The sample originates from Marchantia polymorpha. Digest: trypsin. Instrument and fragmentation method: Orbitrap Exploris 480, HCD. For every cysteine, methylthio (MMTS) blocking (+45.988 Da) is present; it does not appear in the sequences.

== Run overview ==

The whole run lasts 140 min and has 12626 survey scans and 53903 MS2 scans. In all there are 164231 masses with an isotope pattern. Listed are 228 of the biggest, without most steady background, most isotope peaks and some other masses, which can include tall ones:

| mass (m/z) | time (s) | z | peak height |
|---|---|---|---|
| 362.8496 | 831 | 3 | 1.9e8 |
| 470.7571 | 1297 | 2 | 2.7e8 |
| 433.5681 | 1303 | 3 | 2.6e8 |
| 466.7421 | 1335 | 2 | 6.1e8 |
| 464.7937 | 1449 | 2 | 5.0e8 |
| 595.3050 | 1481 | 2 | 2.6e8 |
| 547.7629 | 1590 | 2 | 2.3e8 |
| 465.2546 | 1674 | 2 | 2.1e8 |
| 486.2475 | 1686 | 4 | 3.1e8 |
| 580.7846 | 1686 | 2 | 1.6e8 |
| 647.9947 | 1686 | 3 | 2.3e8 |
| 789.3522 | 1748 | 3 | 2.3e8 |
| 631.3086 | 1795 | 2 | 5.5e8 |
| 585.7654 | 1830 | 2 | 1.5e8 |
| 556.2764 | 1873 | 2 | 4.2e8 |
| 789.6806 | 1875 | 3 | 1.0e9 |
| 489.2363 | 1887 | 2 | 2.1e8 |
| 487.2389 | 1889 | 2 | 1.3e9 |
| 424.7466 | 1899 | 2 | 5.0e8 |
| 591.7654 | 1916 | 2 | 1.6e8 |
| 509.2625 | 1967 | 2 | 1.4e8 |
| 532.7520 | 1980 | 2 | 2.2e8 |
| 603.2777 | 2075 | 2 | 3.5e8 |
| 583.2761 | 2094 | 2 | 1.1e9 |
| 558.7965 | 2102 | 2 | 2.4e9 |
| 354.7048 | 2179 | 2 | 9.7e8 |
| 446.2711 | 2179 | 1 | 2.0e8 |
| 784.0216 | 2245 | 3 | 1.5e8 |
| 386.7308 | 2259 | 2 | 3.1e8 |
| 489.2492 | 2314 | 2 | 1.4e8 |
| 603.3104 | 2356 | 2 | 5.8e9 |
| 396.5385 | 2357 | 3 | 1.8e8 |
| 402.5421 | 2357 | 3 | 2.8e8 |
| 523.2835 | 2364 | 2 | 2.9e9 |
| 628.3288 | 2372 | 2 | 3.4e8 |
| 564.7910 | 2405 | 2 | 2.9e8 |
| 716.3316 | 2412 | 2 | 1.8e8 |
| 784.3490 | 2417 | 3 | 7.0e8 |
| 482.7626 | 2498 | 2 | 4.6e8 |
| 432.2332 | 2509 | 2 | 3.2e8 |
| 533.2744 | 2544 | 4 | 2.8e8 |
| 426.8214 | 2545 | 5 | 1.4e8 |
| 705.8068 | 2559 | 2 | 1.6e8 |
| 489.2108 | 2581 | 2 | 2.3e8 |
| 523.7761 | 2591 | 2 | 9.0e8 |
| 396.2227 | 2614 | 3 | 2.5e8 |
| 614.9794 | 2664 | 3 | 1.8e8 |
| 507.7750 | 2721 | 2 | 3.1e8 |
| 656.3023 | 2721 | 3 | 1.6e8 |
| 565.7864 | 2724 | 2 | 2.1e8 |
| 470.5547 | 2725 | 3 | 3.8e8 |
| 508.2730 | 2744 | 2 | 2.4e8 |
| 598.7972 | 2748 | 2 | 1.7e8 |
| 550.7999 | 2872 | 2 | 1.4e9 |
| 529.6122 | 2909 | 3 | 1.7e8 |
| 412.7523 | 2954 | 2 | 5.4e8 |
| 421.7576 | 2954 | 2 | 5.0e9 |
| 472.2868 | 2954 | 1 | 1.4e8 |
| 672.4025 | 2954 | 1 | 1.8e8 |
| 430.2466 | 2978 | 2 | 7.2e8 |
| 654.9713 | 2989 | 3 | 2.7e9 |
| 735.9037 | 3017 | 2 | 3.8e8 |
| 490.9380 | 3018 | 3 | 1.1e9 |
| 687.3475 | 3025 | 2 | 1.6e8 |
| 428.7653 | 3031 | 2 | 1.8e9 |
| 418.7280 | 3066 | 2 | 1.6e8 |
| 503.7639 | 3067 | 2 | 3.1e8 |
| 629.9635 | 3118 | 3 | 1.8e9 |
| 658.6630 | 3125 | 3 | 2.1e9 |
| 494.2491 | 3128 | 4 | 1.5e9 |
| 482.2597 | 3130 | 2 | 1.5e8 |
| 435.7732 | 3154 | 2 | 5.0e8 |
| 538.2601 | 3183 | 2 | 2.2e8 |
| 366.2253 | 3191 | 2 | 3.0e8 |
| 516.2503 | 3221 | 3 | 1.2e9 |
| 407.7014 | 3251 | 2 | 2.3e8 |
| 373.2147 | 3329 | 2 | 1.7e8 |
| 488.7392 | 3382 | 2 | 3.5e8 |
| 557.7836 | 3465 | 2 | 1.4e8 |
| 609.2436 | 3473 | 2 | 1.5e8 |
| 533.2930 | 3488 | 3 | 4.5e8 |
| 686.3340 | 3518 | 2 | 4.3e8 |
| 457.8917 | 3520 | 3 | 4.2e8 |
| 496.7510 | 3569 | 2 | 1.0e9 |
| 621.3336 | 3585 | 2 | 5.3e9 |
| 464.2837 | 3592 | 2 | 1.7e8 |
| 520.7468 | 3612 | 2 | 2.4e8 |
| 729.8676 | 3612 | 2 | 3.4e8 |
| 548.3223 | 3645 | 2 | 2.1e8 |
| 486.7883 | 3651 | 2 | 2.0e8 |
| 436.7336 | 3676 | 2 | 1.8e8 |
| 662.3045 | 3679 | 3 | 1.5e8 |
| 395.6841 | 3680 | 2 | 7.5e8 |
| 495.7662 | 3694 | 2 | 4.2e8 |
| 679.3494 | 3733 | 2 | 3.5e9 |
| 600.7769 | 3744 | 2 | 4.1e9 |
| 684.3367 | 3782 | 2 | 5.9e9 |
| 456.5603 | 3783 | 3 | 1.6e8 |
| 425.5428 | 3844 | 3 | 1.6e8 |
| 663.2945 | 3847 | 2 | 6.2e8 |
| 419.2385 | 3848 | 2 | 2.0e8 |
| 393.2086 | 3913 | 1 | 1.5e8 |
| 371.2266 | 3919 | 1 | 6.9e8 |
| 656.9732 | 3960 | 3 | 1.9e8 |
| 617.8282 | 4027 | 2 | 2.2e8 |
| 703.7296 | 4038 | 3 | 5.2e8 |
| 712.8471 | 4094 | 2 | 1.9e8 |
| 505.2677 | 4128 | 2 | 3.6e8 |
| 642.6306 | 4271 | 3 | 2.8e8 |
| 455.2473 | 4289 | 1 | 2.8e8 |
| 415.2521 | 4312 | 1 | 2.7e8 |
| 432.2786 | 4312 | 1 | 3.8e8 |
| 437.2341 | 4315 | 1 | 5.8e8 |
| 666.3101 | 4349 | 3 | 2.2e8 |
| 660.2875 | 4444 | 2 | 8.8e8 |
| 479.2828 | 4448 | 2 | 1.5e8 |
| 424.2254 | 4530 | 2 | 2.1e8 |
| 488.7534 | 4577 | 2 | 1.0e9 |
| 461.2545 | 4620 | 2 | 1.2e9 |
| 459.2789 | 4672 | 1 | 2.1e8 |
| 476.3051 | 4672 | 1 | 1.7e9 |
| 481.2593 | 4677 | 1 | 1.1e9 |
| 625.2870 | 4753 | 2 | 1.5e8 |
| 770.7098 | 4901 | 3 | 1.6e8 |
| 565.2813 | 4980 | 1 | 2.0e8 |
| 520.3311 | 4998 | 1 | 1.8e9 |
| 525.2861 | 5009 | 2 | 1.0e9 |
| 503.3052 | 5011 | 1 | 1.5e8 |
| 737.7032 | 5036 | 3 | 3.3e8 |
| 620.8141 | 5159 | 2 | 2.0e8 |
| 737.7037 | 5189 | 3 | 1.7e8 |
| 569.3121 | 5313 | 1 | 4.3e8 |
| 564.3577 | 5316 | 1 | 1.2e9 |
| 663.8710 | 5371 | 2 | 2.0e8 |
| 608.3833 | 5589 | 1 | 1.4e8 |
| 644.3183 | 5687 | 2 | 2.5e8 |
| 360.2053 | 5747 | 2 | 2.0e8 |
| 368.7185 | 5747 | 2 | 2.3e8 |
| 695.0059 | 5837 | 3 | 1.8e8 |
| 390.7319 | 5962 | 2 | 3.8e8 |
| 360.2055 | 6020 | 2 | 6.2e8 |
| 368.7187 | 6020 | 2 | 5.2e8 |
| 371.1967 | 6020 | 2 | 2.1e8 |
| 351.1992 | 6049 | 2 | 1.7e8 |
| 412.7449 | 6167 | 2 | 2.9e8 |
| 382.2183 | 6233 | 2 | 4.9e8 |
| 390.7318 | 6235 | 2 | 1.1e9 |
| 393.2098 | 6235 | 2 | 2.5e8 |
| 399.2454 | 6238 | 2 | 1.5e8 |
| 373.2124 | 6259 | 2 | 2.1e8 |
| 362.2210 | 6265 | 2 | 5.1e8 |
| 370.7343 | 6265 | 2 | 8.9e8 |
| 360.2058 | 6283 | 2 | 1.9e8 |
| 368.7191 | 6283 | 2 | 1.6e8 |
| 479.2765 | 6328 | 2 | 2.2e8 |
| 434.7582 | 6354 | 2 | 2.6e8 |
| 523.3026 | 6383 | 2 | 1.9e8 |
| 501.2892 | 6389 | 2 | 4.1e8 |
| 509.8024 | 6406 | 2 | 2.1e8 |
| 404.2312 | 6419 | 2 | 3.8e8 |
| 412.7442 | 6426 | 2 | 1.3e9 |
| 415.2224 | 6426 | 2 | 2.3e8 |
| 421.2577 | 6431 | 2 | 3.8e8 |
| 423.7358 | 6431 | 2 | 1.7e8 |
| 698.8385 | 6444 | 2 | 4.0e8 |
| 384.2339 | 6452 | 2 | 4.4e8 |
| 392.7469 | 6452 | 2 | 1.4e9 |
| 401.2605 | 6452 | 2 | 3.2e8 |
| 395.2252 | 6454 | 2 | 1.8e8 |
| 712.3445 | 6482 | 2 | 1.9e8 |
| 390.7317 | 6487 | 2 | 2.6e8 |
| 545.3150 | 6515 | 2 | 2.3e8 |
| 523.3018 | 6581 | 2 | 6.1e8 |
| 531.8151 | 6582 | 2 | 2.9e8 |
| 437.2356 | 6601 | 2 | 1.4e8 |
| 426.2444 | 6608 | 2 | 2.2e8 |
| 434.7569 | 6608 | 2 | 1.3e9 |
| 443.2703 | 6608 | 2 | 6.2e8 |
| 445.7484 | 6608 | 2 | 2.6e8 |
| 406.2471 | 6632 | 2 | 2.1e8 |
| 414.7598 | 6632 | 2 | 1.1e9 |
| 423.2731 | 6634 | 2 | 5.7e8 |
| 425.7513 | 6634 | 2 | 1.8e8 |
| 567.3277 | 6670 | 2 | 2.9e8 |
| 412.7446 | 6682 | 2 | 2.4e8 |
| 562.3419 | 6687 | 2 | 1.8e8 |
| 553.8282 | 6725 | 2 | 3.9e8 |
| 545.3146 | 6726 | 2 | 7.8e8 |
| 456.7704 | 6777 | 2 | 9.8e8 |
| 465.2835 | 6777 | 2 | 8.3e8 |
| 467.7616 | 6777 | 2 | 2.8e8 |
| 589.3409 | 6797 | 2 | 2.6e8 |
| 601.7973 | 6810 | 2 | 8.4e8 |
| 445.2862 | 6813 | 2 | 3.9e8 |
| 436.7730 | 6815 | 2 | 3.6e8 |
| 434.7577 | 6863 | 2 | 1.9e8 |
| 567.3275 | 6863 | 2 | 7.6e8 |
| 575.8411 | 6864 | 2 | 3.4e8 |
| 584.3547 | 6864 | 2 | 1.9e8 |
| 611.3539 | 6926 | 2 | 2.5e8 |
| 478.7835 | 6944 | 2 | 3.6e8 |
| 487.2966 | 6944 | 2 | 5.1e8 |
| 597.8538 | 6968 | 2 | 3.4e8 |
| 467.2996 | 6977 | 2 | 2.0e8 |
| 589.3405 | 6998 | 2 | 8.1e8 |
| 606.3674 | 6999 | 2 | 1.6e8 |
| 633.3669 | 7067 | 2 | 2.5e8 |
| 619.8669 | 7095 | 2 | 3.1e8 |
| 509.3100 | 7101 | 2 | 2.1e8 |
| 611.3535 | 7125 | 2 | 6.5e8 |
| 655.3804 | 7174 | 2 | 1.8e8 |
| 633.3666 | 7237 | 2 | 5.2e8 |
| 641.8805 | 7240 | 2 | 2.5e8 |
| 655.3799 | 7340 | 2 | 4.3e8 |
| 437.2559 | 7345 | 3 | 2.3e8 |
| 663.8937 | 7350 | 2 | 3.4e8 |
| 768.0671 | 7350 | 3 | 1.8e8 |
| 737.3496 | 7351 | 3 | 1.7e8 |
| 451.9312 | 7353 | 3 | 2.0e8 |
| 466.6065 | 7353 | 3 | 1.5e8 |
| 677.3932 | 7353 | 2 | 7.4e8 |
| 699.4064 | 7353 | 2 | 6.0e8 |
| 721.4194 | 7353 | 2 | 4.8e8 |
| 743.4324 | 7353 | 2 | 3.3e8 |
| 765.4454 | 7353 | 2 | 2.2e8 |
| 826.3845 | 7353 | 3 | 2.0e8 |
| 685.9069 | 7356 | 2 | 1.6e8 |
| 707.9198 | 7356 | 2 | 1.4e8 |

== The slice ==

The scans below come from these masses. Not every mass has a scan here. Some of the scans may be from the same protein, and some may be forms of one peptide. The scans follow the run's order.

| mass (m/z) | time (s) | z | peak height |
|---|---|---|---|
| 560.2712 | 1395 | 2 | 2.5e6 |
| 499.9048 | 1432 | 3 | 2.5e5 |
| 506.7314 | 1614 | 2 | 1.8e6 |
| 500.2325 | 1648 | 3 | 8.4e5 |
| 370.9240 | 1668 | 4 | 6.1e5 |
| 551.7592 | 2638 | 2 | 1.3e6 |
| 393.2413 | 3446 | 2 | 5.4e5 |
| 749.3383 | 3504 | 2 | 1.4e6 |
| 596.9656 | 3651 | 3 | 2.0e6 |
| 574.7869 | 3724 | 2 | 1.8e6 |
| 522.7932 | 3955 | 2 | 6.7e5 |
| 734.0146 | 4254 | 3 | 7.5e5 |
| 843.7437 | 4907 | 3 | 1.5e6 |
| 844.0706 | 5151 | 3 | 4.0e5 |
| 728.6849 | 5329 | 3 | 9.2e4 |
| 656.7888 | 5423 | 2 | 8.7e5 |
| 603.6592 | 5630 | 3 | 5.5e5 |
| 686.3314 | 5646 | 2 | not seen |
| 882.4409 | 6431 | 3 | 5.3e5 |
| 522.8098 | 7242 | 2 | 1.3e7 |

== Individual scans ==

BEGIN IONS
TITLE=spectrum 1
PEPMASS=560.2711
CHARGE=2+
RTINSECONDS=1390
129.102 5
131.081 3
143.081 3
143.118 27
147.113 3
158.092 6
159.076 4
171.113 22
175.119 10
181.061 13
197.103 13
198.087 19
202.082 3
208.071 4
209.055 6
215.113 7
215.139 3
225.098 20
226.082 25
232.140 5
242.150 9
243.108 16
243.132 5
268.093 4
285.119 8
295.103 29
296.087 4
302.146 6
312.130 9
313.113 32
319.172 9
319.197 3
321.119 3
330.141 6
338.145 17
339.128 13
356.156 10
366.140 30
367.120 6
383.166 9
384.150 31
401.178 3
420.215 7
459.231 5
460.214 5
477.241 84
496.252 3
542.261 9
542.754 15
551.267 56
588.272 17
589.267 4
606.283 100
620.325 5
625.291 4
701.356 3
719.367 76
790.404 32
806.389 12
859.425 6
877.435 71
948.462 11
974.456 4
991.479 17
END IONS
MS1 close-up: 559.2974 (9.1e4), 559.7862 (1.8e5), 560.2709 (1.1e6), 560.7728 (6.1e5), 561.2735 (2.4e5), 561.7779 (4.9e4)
Ranked matches:
1. QNSALEGTSGR [99%]
From: Uncharacterized protein (Mp_1g18680, A0AAF6ARM8)
Peak annotations: 606.283 y_6 | 477.241 y_5 | 719.367 y_7 | 877.435 y_9 | 551.267 p-H2O++ | 790.404 y_8 | 313.113 b_3-NH3 | 384.150 b_4-NH3 | 226.082 b_2-NH3 | 225.098 b_2-H2O | 991.479 y_10 | 588.272 y_6-H2O | 243.108 b_2 | 175.119 y_1 | 319.172 y_3 | 383.166 b_4-H2O | 312.130 b_3-H2O | 215.113 a_2 | 420.215 y_4 | 330.141 b_3 | 859.425 y_9-H2O | 302.146 a_3 | 158.092 y_1-NH3 | 232.140 y_2 | 459.231 y_5-H2O | 243.132 internal LE | 460.214 y_5-NH3 | 159.076 internal SA | 974.456 y_10-NH3 | 625.291 b_6-H2O | 701.356 y_7-H2O | 401.178 b_4 | 215.139 internal LE-CO | 202.082 internal NS | 131.081 internal SA-CO

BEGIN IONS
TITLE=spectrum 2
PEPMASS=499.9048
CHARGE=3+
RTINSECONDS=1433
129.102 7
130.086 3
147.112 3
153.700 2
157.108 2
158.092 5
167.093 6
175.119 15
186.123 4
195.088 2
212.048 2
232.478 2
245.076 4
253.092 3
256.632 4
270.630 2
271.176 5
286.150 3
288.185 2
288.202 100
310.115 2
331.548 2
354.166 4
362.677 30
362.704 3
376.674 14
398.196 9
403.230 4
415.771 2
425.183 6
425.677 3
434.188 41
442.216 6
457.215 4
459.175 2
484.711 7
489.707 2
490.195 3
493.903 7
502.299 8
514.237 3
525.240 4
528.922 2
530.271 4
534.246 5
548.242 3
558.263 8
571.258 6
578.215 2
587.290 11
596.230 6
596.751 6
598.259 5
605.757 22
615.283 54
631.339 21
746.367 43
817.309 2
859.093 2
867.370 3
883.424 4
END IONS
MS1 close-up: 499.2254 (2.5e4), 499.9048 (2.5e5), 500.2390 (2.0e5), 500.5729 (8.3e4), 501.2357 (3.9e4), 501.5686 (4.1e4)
Ranked matches:
1. RENGTGHDEVDLR [99%]
From: Uncharacterized protein (Mp_1g18680, A0AAF6ARM8)
Peak annotations: 288.202 y_2 | 615.283 b_6 | 746.367 y_6 | 434.188 b_8++ | 605.757 b_11++ | 631.339 y_5 | 175.119 y_1 | 376.674 b_7++ | 587.290 a_6 | 558.263 b_5 | 502.299 y_4 | 493.903 p-H2O+++ | 167.093 internal GH-CO | 425.183 b_8-H2O++ | 596.751 b_11-H2O++ | 442.216 y_7++ | 158.092 y_1-NH3 | 271.176 y_2-NH3 | 598.259 b_6-NH3 | 403.230 y_3 | 245.076 internal DE | 530.271 a_5 | 883.424 y_7 | 457.215 b_4 | 425.677 b_8-NH3++ | 548.242 b_10++ | 286.150 b_2 | 867.370 b_8 | 490.195 b_9-NH3++ | 253.092 internal HD | 310.115 internal GHD | 195.088 internal GH | 270.630 b_5-H2O++ | 489.707 b_9-H2O++ | 157.108 y_1-H2O | 459.175 internal DEVD

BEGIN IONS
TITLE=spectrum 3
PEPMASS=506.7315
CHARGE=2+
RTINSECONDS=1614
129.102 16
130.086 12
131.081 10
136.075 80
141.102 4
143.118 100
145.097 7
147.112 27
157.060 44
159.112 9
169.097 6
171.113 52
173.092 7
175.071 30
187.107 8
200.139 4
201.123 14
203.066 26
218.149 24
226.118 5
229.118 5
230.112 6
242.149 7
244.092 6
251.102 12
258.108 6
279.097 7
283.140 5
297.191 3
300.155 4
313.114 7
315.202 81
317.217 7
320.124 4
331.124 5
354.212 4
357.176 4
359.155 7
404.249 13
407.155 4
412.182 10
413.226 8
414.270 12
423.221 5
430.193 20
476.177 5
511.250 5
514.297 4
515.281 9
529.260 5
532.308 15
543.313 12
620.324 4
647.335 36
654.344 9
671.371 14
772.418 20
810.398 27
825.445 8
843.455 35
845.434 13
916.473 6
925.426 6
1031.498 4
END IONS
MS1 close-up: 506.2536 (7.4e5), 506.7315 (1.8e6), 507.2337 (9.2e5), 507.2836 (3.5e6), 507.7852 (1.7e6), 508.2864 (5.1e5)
Ranked matches:
1. SDYDQSVAK [99%]
From: Uncharacterized protein (Mp_1g18680, A0AAF6ARM8)
Peak annotations: 136.075 Imm-Y | 647.335 y_6 | 175.071 a_2 | 147.112 y_1 | 810.398 y_7 | 203.066 b_2 | 218.149 y_2 | 430.193 internal DQSV | 129.102 y_1-H2O | 532.308 y_5 | 201.123 y_2-NH3 | 404.249 y_4 | 130.086 y_1-NH3 | 515.281 y_5-NH3 | 317.217 y_3 | 313.114 internal DQS-H2O | 925.426 y_8 | 331.124 internal DQS | 407.155 internal YDQ | 200.139 y_2-H2O | 514.297 y_5-H2O

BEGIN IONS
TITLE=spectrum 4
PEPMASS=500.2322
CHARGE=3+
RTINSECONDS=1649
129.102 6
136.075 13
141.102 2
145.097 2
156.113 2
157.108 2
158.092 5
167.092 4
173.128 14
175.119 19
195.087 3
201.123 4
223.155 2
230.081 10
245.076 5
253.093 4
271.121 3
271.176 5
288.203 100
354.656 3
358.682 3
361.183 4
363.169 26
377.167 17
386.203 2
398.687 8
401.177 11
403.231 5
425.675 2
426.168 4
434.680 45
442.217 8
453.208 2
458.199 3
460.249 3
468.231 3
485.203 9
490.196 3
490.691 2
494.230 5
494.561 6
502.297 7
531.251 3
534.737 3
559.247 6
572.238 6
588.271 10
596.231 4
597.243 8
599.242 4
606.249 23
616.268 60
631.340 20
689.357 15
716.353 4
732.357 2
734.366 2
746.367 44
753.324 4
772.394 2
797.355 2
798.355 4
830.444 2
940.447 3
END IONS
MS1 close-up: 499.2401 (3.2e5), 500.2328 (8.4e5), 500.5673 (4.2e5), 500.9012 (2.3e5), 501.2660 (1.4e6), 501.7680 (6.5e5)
Relative to scan 2, the neutral mass is about 0.98 Da heavier. Recurring here: scan 2's y_1, y_2, y_3, y_4, y_5, y_6 and y_7++. Shifted by that mass, divided by the ion's charge: that scan's b_4 to 458.199, b_5 to 559.247, b_6 to 616.268, b_7++ to 377.167, b_8++ to 434.680.
Ranked matches:
1. REN(+0.98)GTGHDEVDLR [98%]
From: Uncharacterized protein (Mp_1g18680, A0AAF6ARM8)
Peak annotations: 288.203 y_2 | 616.268 b_6 | 434.680 b_8++ | 746.367 y_6 | 606.249 b_11++ | 631.340 y_5 | 175.119 y_1 | 377.167 b_7++ | 401.177 b_3 | 588.271 a_6 | 442.217 y_7++ | 597.243 b_11-H2O++ | 502.297 y_4 | 559.247 b_5 | 494.561 p-NH3+++ | 158.092 y_1-NH3 | 245.076 internal EN(+0.98) | 271.176 y_2-NH3 | 403.231 y_3 | 494.230 p-H2O+++ | 426.168 b_8-NH3++ | 599.242 b_6-NH3 | 167.092 internal GH-CO | 753.324 b_7 | 253.093 internal HD | 458.199 b_4 | 531.251 a_5 | 195.087 internal GH | 490.196 b_9-H2O++ | 940.447 y_8 | 271.121 b_5-H2O++ | 386.203 y_3-NH3 | 490.691 b_9-NH3++ | 157.108 y_1-H2O | 425.675 b_8-H2O++

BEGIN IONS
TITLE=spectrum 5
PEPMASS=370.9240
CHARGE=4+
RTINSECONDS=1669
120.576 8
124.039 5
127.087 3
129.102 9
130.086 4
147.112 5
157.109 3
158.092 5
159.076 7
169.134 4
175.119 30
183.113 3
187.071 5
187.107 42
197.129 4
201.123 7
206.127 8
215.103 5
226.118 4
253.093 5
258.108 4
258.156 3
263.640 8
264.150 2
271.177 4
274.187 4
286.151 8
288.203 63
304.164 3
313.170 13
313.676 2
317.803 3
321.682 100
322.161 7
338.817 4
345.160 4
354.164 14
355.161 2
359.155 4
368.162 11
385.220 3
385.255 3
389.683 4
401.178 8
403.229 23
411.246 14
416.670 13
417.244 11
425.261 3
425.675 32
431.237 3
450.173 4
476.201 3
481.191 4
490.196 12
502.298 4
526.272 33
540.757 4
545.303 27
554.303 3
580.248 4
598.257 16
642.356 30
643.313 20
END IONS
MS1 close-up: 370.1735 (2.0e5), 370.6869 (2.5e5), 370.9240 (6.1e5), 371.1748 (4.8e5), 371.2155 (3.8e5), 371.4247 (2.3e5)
Relative to scan 2, this peptide measures about 17.03 Da lighter. Shared peaks include scan 2's b_2, y_1, y_2, y_3 and y_4. Shifted by that mass, divided by the ion's charge: that scan's b_6 to 598.257, b_7++ to 368.162, b_8++ to 425.675.
Ranked matches:
1. REN(-17.03)GTGHDEVDLR [70%]
From: Uncharacterized protein (Mp_1g18680, A0AAF6ARM8), if the peptide is right
Peak annotations: 288.203 y_2 | 425.675 b_8++ | 175.119 y_1 | 403.229 y_3 | 598.257 b_6 | 416.670 b_8-H2O++ | 490.196 b_9++ | 368.162 b_7++ | 286.151 b_2 | 158.092 y_1-NH3 | 481.191 b_9-H2O++ | 502.298 y_4 | 359.155 b_7-H2O++ | 271.177 y_2-NH3 | 540.757 y_10-H2O++ | 580.248 b_6-H2O | 385.220 y_3-H2O | 157.109 y_1-H2O | 258.156 a_2

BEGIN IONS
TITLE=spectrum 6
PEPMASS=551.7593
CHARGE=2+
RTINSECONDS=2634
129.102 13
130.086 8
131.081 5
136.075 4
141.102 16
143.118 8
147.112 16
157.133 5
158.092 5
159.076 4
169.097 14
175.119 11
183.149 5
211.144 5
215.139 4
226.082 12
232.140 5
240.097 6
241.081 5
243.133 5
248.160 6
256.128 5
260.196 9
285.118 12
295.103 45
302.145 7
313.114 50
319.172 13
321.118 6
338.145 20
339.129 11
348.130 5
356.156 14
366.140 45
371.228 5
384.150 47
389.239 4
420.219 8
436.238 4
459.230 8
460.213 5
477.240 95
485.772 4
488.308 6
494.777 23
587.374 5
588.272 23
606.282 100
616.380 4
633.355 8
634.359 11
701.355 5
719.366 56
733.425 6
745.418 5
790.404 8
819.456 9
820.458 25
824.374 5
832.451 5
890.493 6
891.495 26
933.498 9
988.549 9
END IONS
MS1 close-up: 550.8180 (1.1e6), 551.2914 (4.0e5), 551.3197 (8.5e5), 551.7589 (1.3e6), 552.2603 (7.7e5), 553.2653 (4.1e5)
Compared with scan 1, this peptide measures about 17.02 Da lighter. The peaks in common include scan 1's y_1, y_2, y_3, y_4, y_5, y_6, y_7 and y_8. Moved by the same mass: scan 1's b_2 to 226.082, b_3 to 313.114, b_4 to 384.150.
Ranked matches:
1. (-17.03)-QNSALEGTSGR [99%]
From: Uncharacterized protein (Mp_1g18680, A0AAF6ARM8)
Peak annotations: 606.282 y_6 | 477.240 y_5 | 719.366 y_7 | 313.114 b_3 | 384.150 b_4 | 366.140 b_4-H2O | 295.103 b_3-H2O | 588.272 y_6-H2O | 356.156 a_4 | 319.172 y_3 | 285.118 a_3 | 226.082 b_2 | 175.119 y_1 | 420.219 y_4 | 459.230 y_5-H2O | 790.404 y_8 | 302.145 y_3-NH3 | 243.133 internal LE | 232.140 y_2 | 158.092 y_1-NH3 | 701.355 y_7-H2O | 460.213 y_5-NH3 | 131.081 internal SA-CO | 159.076 internal SA | 215.139 internal LE-CO

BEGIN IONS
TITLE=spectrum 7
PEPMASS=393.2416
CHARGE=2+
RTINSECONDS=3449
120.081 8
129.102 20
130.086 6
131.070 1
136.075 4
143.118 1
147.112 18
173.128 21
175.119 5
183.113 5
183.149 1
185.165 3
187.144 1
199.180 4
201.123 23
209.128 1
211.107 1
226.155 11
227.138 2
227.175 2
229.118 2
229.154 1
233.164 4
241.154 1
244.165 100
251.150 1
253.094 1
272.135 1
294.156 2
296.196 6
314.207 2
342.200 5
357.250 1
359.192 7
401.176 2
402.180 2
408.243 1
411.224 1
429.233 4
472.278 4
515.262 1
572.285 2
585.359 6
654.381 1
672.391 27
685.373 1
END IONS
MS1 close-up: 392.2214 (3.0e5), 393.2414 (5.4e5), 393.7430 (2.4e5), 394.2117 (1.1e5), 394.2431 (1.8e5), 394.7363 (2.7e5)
Ranked matches:
1. ISLLDPK [80%]
2. ISLIDPK [15%]
These differ only by I and L, which have the same mass.
From: Uncharacterized protein (Mp_1g18680, A0AAF6ARM8)
Peak annotations for the first candidate: 244.165 y_2 | 672.391 y_6 | 201.123 b_2 | 173.128 a_2 | 129.102 y_1-H2O | 147.112 y_1 | 226.155 y_2-H2O | 359.192 y_3 | 585.359 y_5 | 130.086 y_1-NH3 | 296.196 b_3-H2O | 183.113 b_2-H2O | 342.200 internal LLD | 472.278 y_4 | 429.233 internal SLLD | 199.180 internal LL-CO | 314.207 b_3 | 227.175 internal LL | 229.118 internal LD | 227.138 y_2-NH3 | 654.381 y_6-H2O

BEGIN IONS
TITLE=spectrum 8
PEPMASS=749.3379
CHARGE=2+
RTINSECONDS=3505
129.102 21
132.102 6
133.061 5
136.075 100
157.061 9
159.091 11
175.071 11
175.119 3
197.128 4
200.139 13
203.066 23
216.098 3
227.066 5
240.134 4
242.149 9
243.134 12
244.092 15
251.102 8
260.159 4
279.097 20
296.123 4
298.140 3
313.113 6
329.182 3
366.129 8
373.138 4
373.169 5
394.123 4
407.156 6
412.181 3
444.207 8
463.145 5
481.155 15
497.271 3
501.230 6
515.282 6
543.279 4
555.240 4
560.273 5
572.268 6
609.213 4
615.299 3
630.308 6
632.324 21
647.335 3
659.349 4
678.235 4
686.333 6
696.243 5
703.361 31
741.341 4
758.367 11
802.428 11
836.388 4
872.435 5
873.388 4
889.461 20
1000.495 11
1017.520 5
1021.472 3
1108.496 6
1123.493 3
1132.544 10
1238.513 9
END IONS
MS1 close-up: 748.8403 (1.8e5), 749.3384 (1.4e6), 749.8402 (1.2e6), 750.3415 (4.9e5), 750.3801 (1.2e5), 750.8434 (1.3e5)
Compared with scan 3, this peptide measures about 485.21 Da heavier. Shared peaks include that scan's b_2. Shifted by that mass: that scan's y_1 to 632.324 (y_5 here), y_2 to 703.361 (y_6 here), y_3 to 802.428 (y_7 here), y_4 to 889.461 (y_8 here), y_5 to 1017.520 (y_9 here).
Ranked matches:
1. SDYDQSVAKEDQL [99%]
From: Uncharacterized protein (Mp_1g18680, A0AAF6ARM8)
Peak annotations: 136.075 Imm-Y | 703.361 y_6 | 203.066 b_2 | 632.324 y_5 | 279.097 internal DY | 889.461 y_8 | 481.155 b_4 | 244.092 internal DQ | 200.139 internal AK | 243.134 y_2-NH3 | 175.071 a_2 | 802.428 y_7 | 1000.495 y_9-NH3 | 1132.544 y_10 | 1238.513 b_11 | 242.149 y_2-H2O | 251.102 internal DY-CO | 366.129 b_3 | 444.207 internal AKED | 132.102 y_1 | 407.156 internal YDQ | 686.333 y_6-NH3 | 501.230 internal KEDQ | 1017.520 y_9 | 373.169 internal KED | 463.145 b_4-H2O | 872.435 y_8-NH3 | 696.243 b_6 | 260.159 y_2 | 394.123 internal DYD | 678.235 b_6-H2O | 609.213 b_5 | 1123.493 b_10 | 615.299 y_5-NH3 | 216.098 internal QS | 329.182 internal AKE

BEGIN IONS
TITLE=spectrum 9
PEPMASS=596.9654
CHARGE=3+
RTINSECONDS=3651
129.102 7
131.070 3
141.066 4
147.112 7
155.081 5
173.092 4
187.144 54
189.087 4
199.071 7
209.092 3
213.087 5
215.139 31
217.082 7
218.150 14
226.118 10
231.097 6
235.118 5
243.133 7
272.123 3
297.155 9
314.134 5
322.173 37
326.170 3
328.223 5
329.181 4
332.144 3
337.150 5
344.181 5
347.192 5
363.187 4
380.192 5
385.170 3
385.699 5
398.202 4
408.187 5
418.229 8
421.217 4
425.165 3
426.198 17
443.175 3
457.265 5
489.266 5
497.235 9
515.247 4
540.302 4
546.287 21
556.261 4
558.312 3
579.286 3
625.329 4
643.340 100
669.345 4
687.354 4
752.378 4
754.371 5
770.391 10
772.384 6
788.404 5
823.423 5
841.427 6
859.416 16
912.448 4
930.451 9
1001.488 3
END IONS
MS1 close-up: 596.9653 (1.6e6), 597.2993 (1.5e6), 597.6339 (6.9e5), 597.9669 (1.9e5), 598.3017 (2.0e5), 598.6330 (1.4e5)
Ranked matches:
1. TLLETETAASEPGAAEAK [99%]
From: Uncharacterized protein (Mp_1g18680, A0AAF6ARM8)
Peak annotations: 643.340 y_7 | 187.144 a_2 | 322.173 y_7++ | 215.139 b_2 | 546.287 y_6 | 426.198 internal PGAAE | 859.416 y_9 | 218.150 y_2 | 226.118 internal PGA | 770.391 b_7-H2O | 297.155 internal PGAA | 497.235 internal PGAAEA | 930.451 y_10 | 418.229 y_4 | 217.082 internal SE | 199.071 internal SE-H2O | 129.102 y_1-H2O | 243.133 internal LE | 147.112 y_1 | 841.427 b_8-H2O | 231.097 internal ET | 772.384 y_8 | 155.081 internal PG | 328.223 b_3 | 754.371 y_8-H2O | 489.266 y_5 | 788.404 b_7 | 347.192 y_3 | 314.134 internal SEP | 344.181 internal LET | 457.265 b_4 | 213.087 internal ET-H2O | 329.181 y_3-H2O | 189.087 internal SE-CO | 687.354 b_6 | 540.302 b_5-H2O | 625.329 y_7-H2O | 669.345 b_6-H2O | 173.092 internal TA | 912.448 y_10-H2O | 1001.488 y_11 | 558.312 b_5 | 332.144 internal TET | 326.170 internal LET-H2O | 272.123 internal AAE | 385.170 internal ASEP

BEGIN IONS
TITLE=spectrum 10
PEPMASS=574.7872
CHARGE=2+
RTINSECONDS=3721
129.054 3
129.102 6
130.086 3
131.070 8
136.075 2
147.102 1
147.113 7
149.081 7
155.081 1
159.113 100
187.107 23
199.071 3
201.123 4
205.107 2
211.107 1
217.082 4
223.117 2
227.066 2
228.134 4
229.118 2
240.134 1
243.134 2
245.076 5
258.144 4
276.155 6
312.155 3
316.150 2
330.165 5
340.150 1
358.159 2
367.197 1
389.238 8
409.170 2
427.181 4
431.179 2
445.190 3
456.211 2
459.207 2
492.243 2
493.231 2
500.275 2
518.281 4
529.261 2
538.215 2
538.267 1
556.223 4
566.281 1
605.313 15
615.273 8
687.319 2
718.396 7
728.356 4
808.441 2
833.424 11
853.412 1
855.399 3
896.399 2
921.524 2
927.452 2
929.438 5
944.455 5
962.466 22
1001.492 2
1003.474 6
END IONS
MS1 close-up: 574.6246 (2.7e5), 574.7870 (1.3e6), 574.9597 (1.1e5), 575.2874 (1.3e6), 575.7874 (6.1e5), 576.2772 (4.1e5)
Ranked matches:
1. SVEDISELEK [99%]
From: Uncharacterized protein (Mp_1g18680, A0AAF6ARM8)
Peak annotations: 159.113 a_2 | 187.107 b_2 | 962.466 y_8 | 605.313 y_5 | 833.424 y_7 | 389.238 y_3 | 147.113 y_1 | 718.396 y_6 | 276.155 y_2 | 129.102 y_1-H2O | 944.455 y_8-H2O | 245.076 internal ED | 330.165 internal ISE | 217.082 internal SE | 258.144 y_2-H2O | 201.123 internal IS | 518.281 y_4 | 855.399 b_8-H2O | 130.086 y_1-NH3 | 312.155 internal ISE-H2O | 199.071 internal SE-H2O | 445.190 internal EDIS | 243.134 internal EL | 229.118 internal VE | 316.150 b_3 | 431.179 b_4 | 358.159 internal EDI | 459.207 internal SELE | 227.066 internal ED-H2O | 500.275 y_4-H2O | 211.107 internal VE-H2O | 340.150 internal EDI-H2O

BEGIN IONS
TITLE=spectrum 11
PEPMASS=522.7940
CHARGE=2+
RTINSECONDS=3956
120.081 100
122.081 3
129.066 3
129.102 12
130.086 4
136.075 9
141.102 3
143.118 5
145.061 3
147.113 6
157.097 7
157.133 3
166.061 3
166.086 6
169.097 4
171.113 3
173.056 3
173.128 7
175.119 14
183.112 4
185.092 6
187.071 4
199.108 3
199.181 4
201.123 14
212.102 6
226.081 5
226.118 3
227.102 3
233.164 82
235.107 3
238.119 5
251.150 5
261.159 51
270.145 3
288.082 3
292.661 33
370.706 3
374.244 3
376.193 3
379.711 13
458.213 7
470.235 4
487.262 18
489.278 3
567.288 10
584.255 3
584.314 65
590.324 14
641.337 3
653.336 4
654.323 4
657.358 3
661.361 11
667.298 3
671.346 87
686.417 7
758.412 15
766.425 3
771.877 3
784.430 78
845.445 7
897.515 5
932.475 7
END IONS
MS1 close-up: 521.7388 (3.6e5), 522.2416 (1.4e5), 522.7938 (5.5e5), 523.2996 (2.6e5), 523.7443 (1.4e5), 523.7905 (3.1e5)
Ranked matches:
1. FLISPPSQR [99%]
From: Uncharacterized protein (Mp_1g18680, A0AAF6ARM8)
Peak annotations: 120.081 Imm-F | 671.346 y_6 | 233.164 a_2 | 784.430 y_7 | 584.314 y_5 | 261.159 b_2 | 292.661 y_5++ | 487.262 y_4 | 175.119 y_1 | 201.123 internal IS | 567.288 y_5-NH3 | 173.128 internal IS-CO | 157.097 internal SP-CO | 185.092 internal SP | 897.515 y_8 | 653.336 y_6-H2O | 654.323 y_6-NH3 | 183.112 internal IS-H2O | 470.235 y_4-NH3 | 766.425 y_7-H2O | 374.244 b_3

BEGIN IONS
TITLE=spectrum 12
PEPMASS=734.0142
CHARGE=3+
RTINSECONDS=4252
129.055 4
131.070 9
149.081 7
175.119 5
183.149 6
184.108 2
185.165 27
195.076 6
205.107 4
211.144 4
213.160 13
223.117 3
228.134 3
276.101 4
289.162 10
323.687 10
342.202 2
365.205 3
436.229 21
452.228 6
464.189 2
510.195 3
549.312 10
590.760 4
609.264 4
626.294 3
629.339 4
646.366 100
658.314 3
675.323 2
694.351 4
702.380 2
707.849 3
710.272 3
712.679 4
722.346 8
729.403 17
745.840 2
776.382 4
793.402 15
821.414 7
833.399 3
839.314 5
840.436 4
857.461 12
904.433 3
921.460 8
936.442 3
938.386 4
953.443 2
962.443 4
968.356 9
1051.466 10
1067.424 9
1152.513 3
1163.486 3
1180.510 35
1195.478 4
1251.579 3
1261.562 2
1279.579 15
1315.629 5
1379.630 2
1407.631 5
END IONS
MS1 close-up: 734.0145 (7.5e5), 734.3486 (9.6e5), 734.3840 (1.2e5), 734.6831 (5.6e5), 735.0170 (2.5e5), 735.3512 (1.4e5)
Ranked matches:
1. IVEENHVDDEVQM(+15.99)PLFGGR [99%]
From: Uncharacterized protein (Mp_1g18680, A0AAF6ARM8)
Peak annotations: 646.366 y_6 | 1180.510 b_10 | 185.165 a_2 | 436.229 y_4 | 729.403 y_7-CH4SO | 1279.579 b_11 | 793.402 y_7 | 213.160 b_2 | 857.461 y_8-CH4SO | 1051.466 b_9 | 289.162 y_3 | 323.687 y_6++ | 549.312 y_5 | 921.460 y_8 | 722.346 b_6 | 821.414 b_7 | 183.149 internal PL-CO | 1407.631 b_12 | 175.119 y_1 | 1315.629 y_12-CH4SO | 712.679 p-CH4SO+++ | 211.144 internal PL | 776.382 y_7-NH3 | 590.760 b_10++ | 276.101 internal QM(+15.99) | 629.339 y_6-NH3 | 694.351 a_6 | 1152.513 a_10 | 1163.486 b_10-NH3 | 1251.579 a_11 | 936.442 b_8 | 904.433 y_8-NH3 | 510.195 internal EENH | 228.134 internal VQ | 342.202 b_3 | 1379.630 y_12 | 1261.562 b_11-H2O

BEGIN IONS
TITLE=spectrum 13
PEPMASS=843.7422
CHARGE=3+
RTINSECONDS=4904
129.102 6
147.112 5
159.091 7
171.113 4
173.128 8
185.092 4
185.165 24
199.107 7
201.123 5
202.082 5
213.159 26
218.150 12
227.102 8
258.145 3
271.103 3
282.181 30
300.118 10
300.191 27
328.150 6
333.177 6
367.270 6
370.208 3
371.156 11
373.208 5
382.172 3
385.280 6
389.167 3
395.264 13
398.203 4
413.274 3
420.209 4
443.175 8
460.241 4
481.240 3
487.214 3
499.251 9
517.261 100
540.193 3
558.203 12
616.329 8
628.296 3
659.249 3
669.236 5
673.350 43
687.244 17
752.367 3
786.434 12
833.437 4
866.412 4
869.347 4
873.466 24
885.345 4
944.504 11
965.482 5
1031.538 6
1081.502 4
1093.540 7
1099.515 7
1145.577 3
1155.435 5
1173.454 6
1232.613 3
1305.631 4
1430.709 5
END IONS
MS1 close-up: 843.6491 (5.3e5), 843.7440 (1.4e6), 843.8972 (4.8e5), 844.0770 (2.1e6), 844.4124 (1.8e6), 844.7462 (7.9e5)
Ranked matches:
1. LVSLPETDDEPTSNSASLGVPSDAK [99%]
From: Uncharacterized protein (Mp_1g18680, A0AAF6ARM8)
Peak annotations: 517.261 y_5 | 673.350 y_7 | 282.181 b_3-H2O | 300.191 b_3 | 213.159 b_2 | 873.466 y_9 | 185.165 a_2 | 687.244 internal PETDDE | 395.264 b_4-H2O | 218.150 y_2 | 558.203 internal PETDD | 786.434 y_8 | 944.504 y_10 | 371.156 internal PSDA | 300.118 internal PSD | 499.251 y_5-H2O | 227.102 internal PE | 616.329 y_6 | 443.175 internal PETD | 199.107 internal PT | 1099.515 b_10 | 1031.538 y_11 | 385.280 a_4 | 129.102 y_1-H2O | 328.150 internal PET | 333.177 y_3 | 147.112 y_1 | 1430.709 y_15 | 201.123 y_2-NH3 | 202.082 internal SN | 420.209 y_4 | 1081.502 b_10-H2O | 171.113 internal LG | 185.092 internal PS | 413.274 b_4 | 258.145 internal SLG | 1145.577 y_12 | 1232.613 y_13 | 487.214 internal PTSNS

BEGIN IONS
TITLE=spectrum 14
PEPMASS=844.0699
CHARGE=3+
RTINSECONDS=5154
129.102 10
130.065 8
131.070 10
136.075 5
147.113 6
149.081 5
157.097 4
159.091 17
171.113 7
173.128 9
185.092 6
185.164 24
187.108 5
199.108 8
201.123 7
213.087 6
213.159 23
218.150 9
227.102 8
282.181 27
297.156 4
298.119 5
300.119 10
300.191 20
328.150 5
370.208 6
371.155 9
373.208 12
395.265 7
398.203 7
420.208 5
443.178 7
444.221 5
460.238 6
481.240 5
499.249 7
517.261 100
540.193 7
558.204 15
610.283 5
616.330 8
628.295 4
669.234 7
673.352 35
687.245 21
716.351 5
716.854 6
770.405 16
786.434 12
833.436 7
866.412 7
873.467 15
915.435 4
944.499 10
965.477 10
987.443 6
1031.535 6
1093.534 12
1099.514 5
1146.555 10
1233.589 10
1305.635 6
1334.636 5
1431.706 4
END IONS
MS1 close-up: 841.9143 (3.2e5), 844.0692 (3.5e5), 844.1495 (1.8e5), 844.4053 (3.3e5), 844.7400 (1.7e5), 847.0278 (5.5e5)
Against scan 13, the neutral mass is about 0.98 Da heavier. Shared peaks include that scan's y_4, y_5, y_6, y_7, y_8, y_9, y_10 and y_11. Moved by the same mass: that scan's y_12 to 1146.555, y_13 to 1233.589, y_15 to 1431.706.
Ranked matches:
1. LVSLPETDDEPTSN(+0.98)SASLGVPSDAK [99%]
From: Uncharacterized protein (Mp_1g18680, A0AAF6ARM8)
Peak annotations: 517.261 y_5 | 673.352 y_7 | 282.181 b_3-H2O | 185.164 a_2 | 213.159 b_2 | 687.245 internal PETDDE | 300.191 b_3 | 558.204 internal PETDD | 873.467 y_9 | 786.434 y_8 | 944.499 y_10 | 129.102 y_1-H2O | 1233.589 y_13 | 300.119 internal PSD | 1146.555 y_12 | 218.150 y_2 | 371.155 internal PSDA | 616.330 y_6 | 199.108 internal PT | 227.102 internal PE | 395.265 b_4-H2O | 443.178 internal PETD | 499.249 y_5-H2O | 171.113 internal LG | 201.123 y_2-NH3 | 185.092 internal PS | 1031.535 y_11 | 147.113 y_1 | 716.854 y_15++ isotope | 187.108 internal VS | 1099.514 b_10 | 328.150 internal PET | 716.351 y_15++ | 420.208 y_4 | 1334.636 y_14 | 1431.706 y_15 | 157.097 internal GV

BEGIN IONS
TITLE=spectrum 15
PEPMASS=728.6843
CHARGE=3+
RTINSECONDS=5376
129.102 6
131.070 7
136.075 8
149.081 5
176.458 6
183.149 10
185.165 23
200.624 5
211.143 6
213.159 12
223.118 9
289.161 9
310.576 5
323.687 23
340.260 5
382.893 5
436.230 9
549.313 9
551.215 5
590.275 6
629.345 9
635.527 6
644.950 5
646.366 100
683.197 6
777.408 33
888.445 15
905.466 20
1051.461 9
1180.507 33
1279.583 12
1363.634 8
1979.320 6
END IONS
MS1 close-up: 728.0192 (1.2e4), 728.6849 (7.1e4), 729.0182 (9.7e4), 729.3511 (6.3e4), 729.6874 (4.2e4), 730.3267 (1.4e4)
Compared with scan 12, the neutral mass is about 15.99 Da lighter. Shared peaks include that scan's b_9, b_10, b_11, y_3, y_4, y_5, y_6 and y_6++. Shifted by that mass: scan 12's y_7 to 777.408, y_8 to 905.466, y_12 to 1363.634.
Ranked matches:
1. IVEENHVDDEVQMPLFGGR [99%]
From: Uncharacterized protein (Mp_1g18680, A0AAF6ARM8)
Peak annotations: 646.366 y_6 | 777.408 y_7 | 1180.507 b_10 | 185.165 a_2 | 323.687 y_6++ | 905.466 y_8 | 888.445 y_8-NH3 | 1279.583 b_11 | 213.159 b_2 | 183.149 internal PL-CO | 436.230 y_4 | 549.313 y_5 | 1051.461 b_9 | 629.345 y_6-NH3 | 289.161 y_3 | 1363.634 y_12 | 211.143 internal PL

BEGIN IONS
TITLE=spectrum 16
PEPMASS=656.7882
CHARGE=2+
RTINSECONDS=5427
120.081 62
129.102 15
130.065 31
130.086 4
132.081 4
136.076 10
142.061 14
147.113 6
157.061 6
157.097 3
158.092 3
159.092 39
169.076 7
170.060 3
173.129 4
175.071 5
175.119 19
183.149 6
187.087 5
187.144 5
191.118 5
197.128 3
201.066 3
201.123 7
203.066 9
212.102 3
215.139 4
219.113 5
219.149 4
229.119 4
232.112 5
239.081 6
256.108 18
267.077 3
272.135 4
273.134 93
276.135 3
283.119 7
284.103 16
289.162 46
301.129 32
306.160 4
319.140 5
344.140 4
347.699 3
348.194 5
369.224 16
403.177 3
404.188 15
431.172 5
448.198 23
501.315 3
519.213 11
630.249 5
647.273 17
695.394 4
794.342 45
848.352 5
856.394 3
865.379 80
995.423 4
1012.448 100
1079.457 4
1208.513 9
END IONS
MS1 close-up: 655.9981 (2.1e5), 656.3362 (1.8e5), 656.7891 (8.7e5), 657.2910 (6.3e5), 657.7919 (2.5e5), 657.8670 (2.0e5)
Ranked matches:
1. NWFAFQDDNR [99%]
From: Uncharacterized protein (Mp_1g18680, A0AAF6ARM8)
Peak annotations: 1012.448 y_8 | 273.134 a_2 | 865.379 y_7 | 120.081 Imm-F | 289.162 y_2 | 794.342 y_6 | 159.092 Imm-W | 301.129 b_2 | 448.198 b_3 | 175.119 y_1 | 647.273 y_5 | 284.103 b_2-NH3 | 404.188 y_3 | 519.213 y_4 | 283.119 b_2-H2O | 848.352 y_7-NH3 | 431.172 b_3-NH3 | 630.249 y_5-NH3 | 191.118 internal FA-CO | 219.113 internal FA | 272.135 y_2-NH3 | 995.423 y_8-NH3 | 276.135 internal FQ | 158.092 y_1-NH3

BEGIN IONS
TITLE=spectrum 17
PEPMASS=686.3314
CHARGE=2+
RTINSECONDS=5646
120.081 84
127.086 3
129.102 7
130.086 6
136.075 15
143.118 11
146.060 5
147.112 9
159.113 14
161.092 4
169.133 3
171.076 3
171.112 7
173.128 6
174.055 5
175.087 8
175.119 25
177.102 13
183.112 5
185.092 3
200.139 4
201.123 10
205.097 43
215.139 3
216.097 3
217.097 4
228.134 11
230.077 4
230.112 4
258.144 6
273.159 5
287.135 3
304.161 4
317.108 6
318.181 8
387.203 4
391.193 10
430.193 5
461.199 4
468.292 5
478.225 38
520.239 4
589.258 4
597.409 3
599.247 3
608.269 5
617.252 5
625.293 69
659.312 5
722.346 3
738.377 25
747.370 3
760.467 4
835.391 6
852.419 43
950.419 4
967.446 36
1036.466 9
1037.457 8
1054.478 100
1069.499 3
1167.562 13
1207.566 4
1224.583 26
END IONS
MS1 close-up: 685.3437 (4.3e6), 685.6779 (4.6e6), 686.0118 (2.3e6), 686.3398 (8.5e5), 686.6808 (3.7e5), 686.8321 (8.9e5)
Ranked matches:
1. FGLSDNLFSSER [99%]
From: Uncharacterized protein (Mp_1g18680, A0AAF6ARM8)
Peak annotations: 1054.478 y_9 | 120.081 Imm-F | 625.293 y_5 | 852.419 y_7 | 205.097 b_2 | 478.225 y_4 | 967.446 y_8 | 1224.583 y_11 | 738.377 y_6 | 175.119 y_1 | 177.102 a_2 | 1167.562 y_10 | 228.134 internal NL | 143.118 internal GL-CO | 201.123 internal LS | 391.193 y_3 | 1036.466 y_9-H2O | 1037.457 y_9-NH3 | 318.181 b_3 | 171.112 internal GL | 258.144 internal GLS | 173.128 internal LS-CO | 317.108 internal SDN | 835.391 y_7-NH3 | 430.193 internal LSDN | 617.252 b_6-NH3 | 183.112 internal LS-H2O | 608.269 y_5-NH3 | 950.419 y_8-NH3 | 230.077 internal DN | 461.199 y_4-NH3 | 1207.566 y_11-NH3 | 520.239 b_5 | 200.139 internal NL-CO | 304.161 y_2 | 387.203 b_4-H2O | 287.135 y_2-NH3 | 747.370 b_7

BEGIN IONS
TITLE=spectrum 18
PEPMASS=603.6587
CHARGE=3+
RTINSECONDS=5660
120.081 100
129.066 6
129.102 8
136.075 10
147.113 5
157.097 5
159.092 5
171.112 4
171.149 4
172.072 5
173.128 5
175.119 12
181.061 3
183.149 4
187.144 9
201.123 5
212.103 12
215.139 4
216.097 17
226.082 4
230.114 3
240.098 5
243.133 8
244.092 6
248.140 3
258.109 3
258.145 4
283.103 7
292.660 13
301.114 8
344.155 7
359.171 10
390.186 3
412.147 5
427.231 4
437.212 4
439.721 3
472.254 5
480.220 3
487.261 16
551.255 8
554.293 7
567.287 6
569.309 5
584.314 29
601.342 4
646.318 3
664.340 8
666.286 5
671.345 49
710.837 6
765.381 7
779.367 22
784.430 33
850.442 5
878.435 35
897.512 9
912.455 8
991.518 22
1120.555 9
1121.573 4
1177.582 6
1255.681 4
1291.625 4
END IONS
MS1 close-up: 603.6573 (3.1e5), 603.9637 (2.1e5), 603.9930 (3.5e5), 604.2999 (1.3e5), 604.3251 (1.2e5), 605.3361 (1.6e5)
Relative to scan 11, this peptide measures about 764.38 Da heavier. Shared peaks include that scan's y_1, y_4, y_5, y_5++, y_6, y_7 and y_8.
Ranked matches:
1. SQQPLPNFLISPPSQR [99%]
From: Uncharacterized protein (Mp_1g18680, A0AAF6ARM8)
Peak annotations: 120.081 Imm-F | 671.345 y_6 | 784.430 y_7 | 584.314 y_5 | 216.097 b_2 | 487.261 y_4 | 292.660 y_5++ | 175.119 y_1 | 212.103 internal PN | 359.171 internal PNF | 897.512 y_8 | 912.455 b_8 | 344.155 b_3 | 554.293 b_5 | 765.381 b_7 | 567.287 y_5-NH3 | 569.309 internal PLPNF | 173.128 internal IS-CO | 472.254 internal LPNF | 201.123 internal IS | 1255.681 y_11

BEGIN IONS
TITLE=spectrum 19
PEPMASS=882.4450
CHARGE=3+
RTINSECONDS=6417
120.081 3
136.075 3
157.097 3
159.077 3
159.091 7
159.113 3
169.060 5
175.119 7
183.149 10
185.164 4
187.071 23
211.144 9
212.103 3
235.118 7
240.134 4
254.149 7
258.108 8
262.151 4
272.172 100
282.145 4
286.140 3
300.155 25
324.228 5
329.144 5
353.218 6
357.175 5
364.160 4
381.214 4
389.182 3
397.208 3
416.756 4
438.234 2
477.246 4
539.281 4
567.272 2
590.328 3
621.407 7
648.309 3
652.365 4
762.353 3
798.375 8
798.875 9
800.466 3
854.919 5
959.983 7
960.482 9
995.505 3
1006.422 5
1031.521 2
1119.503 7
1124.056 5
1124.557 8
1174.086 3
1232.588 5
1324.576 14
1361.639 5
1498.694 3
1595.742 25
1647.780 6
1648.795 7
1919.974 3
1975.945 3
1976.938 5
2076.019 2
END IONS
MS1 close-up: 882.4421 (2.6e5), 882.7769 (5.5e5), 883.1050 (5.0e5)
Ranked matches:
1. EGIVGEAAPILPHEILEDNNFDPR [99%]
From: Uncharacterized protein (Mp_1g18680, A0AAF6ARM8)
Peak annotations: 272.172 y_2 | 300.155 b_3 | 1595.742 y_13 | 187.071 b_2 | 183.149 internal PI-CO | 798.875 y_13++ isotope | 960.482 y_16++ isotope | 211.144 internal PI | 258.108 internal GEA | 1124.557 y_20++ isotope | 798.375 y_13++ | 235.118 internal PH | 175.119 y_1 | 1119.503 y_9 | 959.983 y_16++ | 353.218 internal AAPI | 324.228 internal PIL | 329.144 internal GEAA | 169.060 b_2-H2O | 1124.056 y_20++ | 357.175 internal VGEA | 1232.588 y_10 | 854.919 y_14++ | 1006.422 y_8 | 1361.639 y_11 | 477.246 internal LPHE | 381.214 b_4-H2O | 282.145 b_3-H2O | 364.160 internal PHE | 240.134 internal AAP | 762.353 y_6 | 286.140 internal VGE | 995.505 y_17++ | 120.081 Imm-F | 1498.694 y_12 | 590.328 internal PHEIL | 648.309 y_5 | 157.097 internal VG | 159.077 a_2 | 567.272 b_6-H2O | 438.234 b_5-H2O

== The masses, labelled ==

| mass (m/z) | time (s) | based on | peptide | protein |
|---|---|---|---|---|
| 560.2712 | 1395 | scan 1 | QNSALEGTSGR | Uncharacterized protein (A0AAF6ARM8) |
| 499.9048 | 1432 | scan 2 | RENGTGHDEVDLR | Uncharacterized protein (A0AAF6ARM8) |
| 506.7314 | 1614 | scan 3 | SDYDQSVAK | Uncharacterized protein (A0AAF6ARM8) |
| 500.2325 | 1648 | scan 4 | REN(+0.98)GTGHDEVDLR | Uncharacterized protein (A0AAF6ARM8) |
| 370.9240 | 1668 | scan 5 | REN(-17.03)GTGHDEVDLR (uncertain) | Uncharacterized protein (A0AAF6ARM8), if the peptide is right |
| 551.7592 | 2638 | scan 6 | (-17.03)-QNSALEGTSGR | Uncharacterized protein (A0AAF6ARM8) |
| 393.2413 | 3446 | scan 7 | ISLLDPK (I or L uncertain) | Uncharacterized protein (A0AAF6ARM8) |
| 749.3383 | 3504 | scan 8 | SDYDQSVAKEDQL | Uncharacterized protein (A0AAF6ARM8) |
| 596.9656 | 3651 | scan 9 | TLLETETAASEPGAAEAK | Uncharacterized protein (A0AAF6ARM8) |
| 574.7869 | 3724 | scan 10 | SVEDISELEK | Uncharacterized protein (A0AAF6ARM8) |
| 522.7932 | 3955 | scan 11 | FLISPPSQR | Uncharacterized protein (A0AAF6ARM8) |
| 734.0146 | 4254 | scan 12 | IVEENHVDDEVQM(+15.99)PLFGGR | Uncharacterized protein (A0AAF6ARM8) |
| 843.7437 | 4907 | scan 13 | LVSLPETDDEPTSNSASLGVPSDAK | Uncharacterized protein (A0AAF6ARM8) |
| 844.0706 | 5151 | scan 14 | LVSLPETDDEPTSN(+0.98)SASLGVPSDAK | Uncharacterized protein (A0AAF6ARM8) |
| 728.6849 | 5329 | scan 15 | IVEENHVDDEVQMPLFGGR | Uncharacterized protein (A0AAF6ARM8) |
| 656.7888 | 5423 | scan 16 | NWFAFQDDNR | Uncharacterized protein (A0AAF6ARM8) |
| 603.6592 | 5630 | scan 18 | SQQPLPNFLISPPSQR | Uncharacterized protein (A0AAF6ARM8) |
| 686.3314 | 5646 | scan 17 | FGLSDNLFSSER | Uncharacterized protein (A0AAF6ARM8) |
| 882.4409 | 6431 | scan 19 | EGIVGEAAPILPHEILEDNNFDPR | Uncharacterized protein (A0AAF6ARM8) |
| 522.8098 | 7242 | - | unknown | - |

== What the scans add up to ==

- Scans 1, 2, 3, 4, 6, 7, 8, 9, 10, 11, 12, 13, 14, 15, 16, 17, 18 and 19: 14 peptides of Uncharacterized protein (Mp_1g18680, A0AAF6ARM8). These scans cover residues 263-269, 587-612, 666-678, 684-705, 717-727, 734-795, 815-838 and 856-868 of its 868 residues. Scan 5 may belong here too.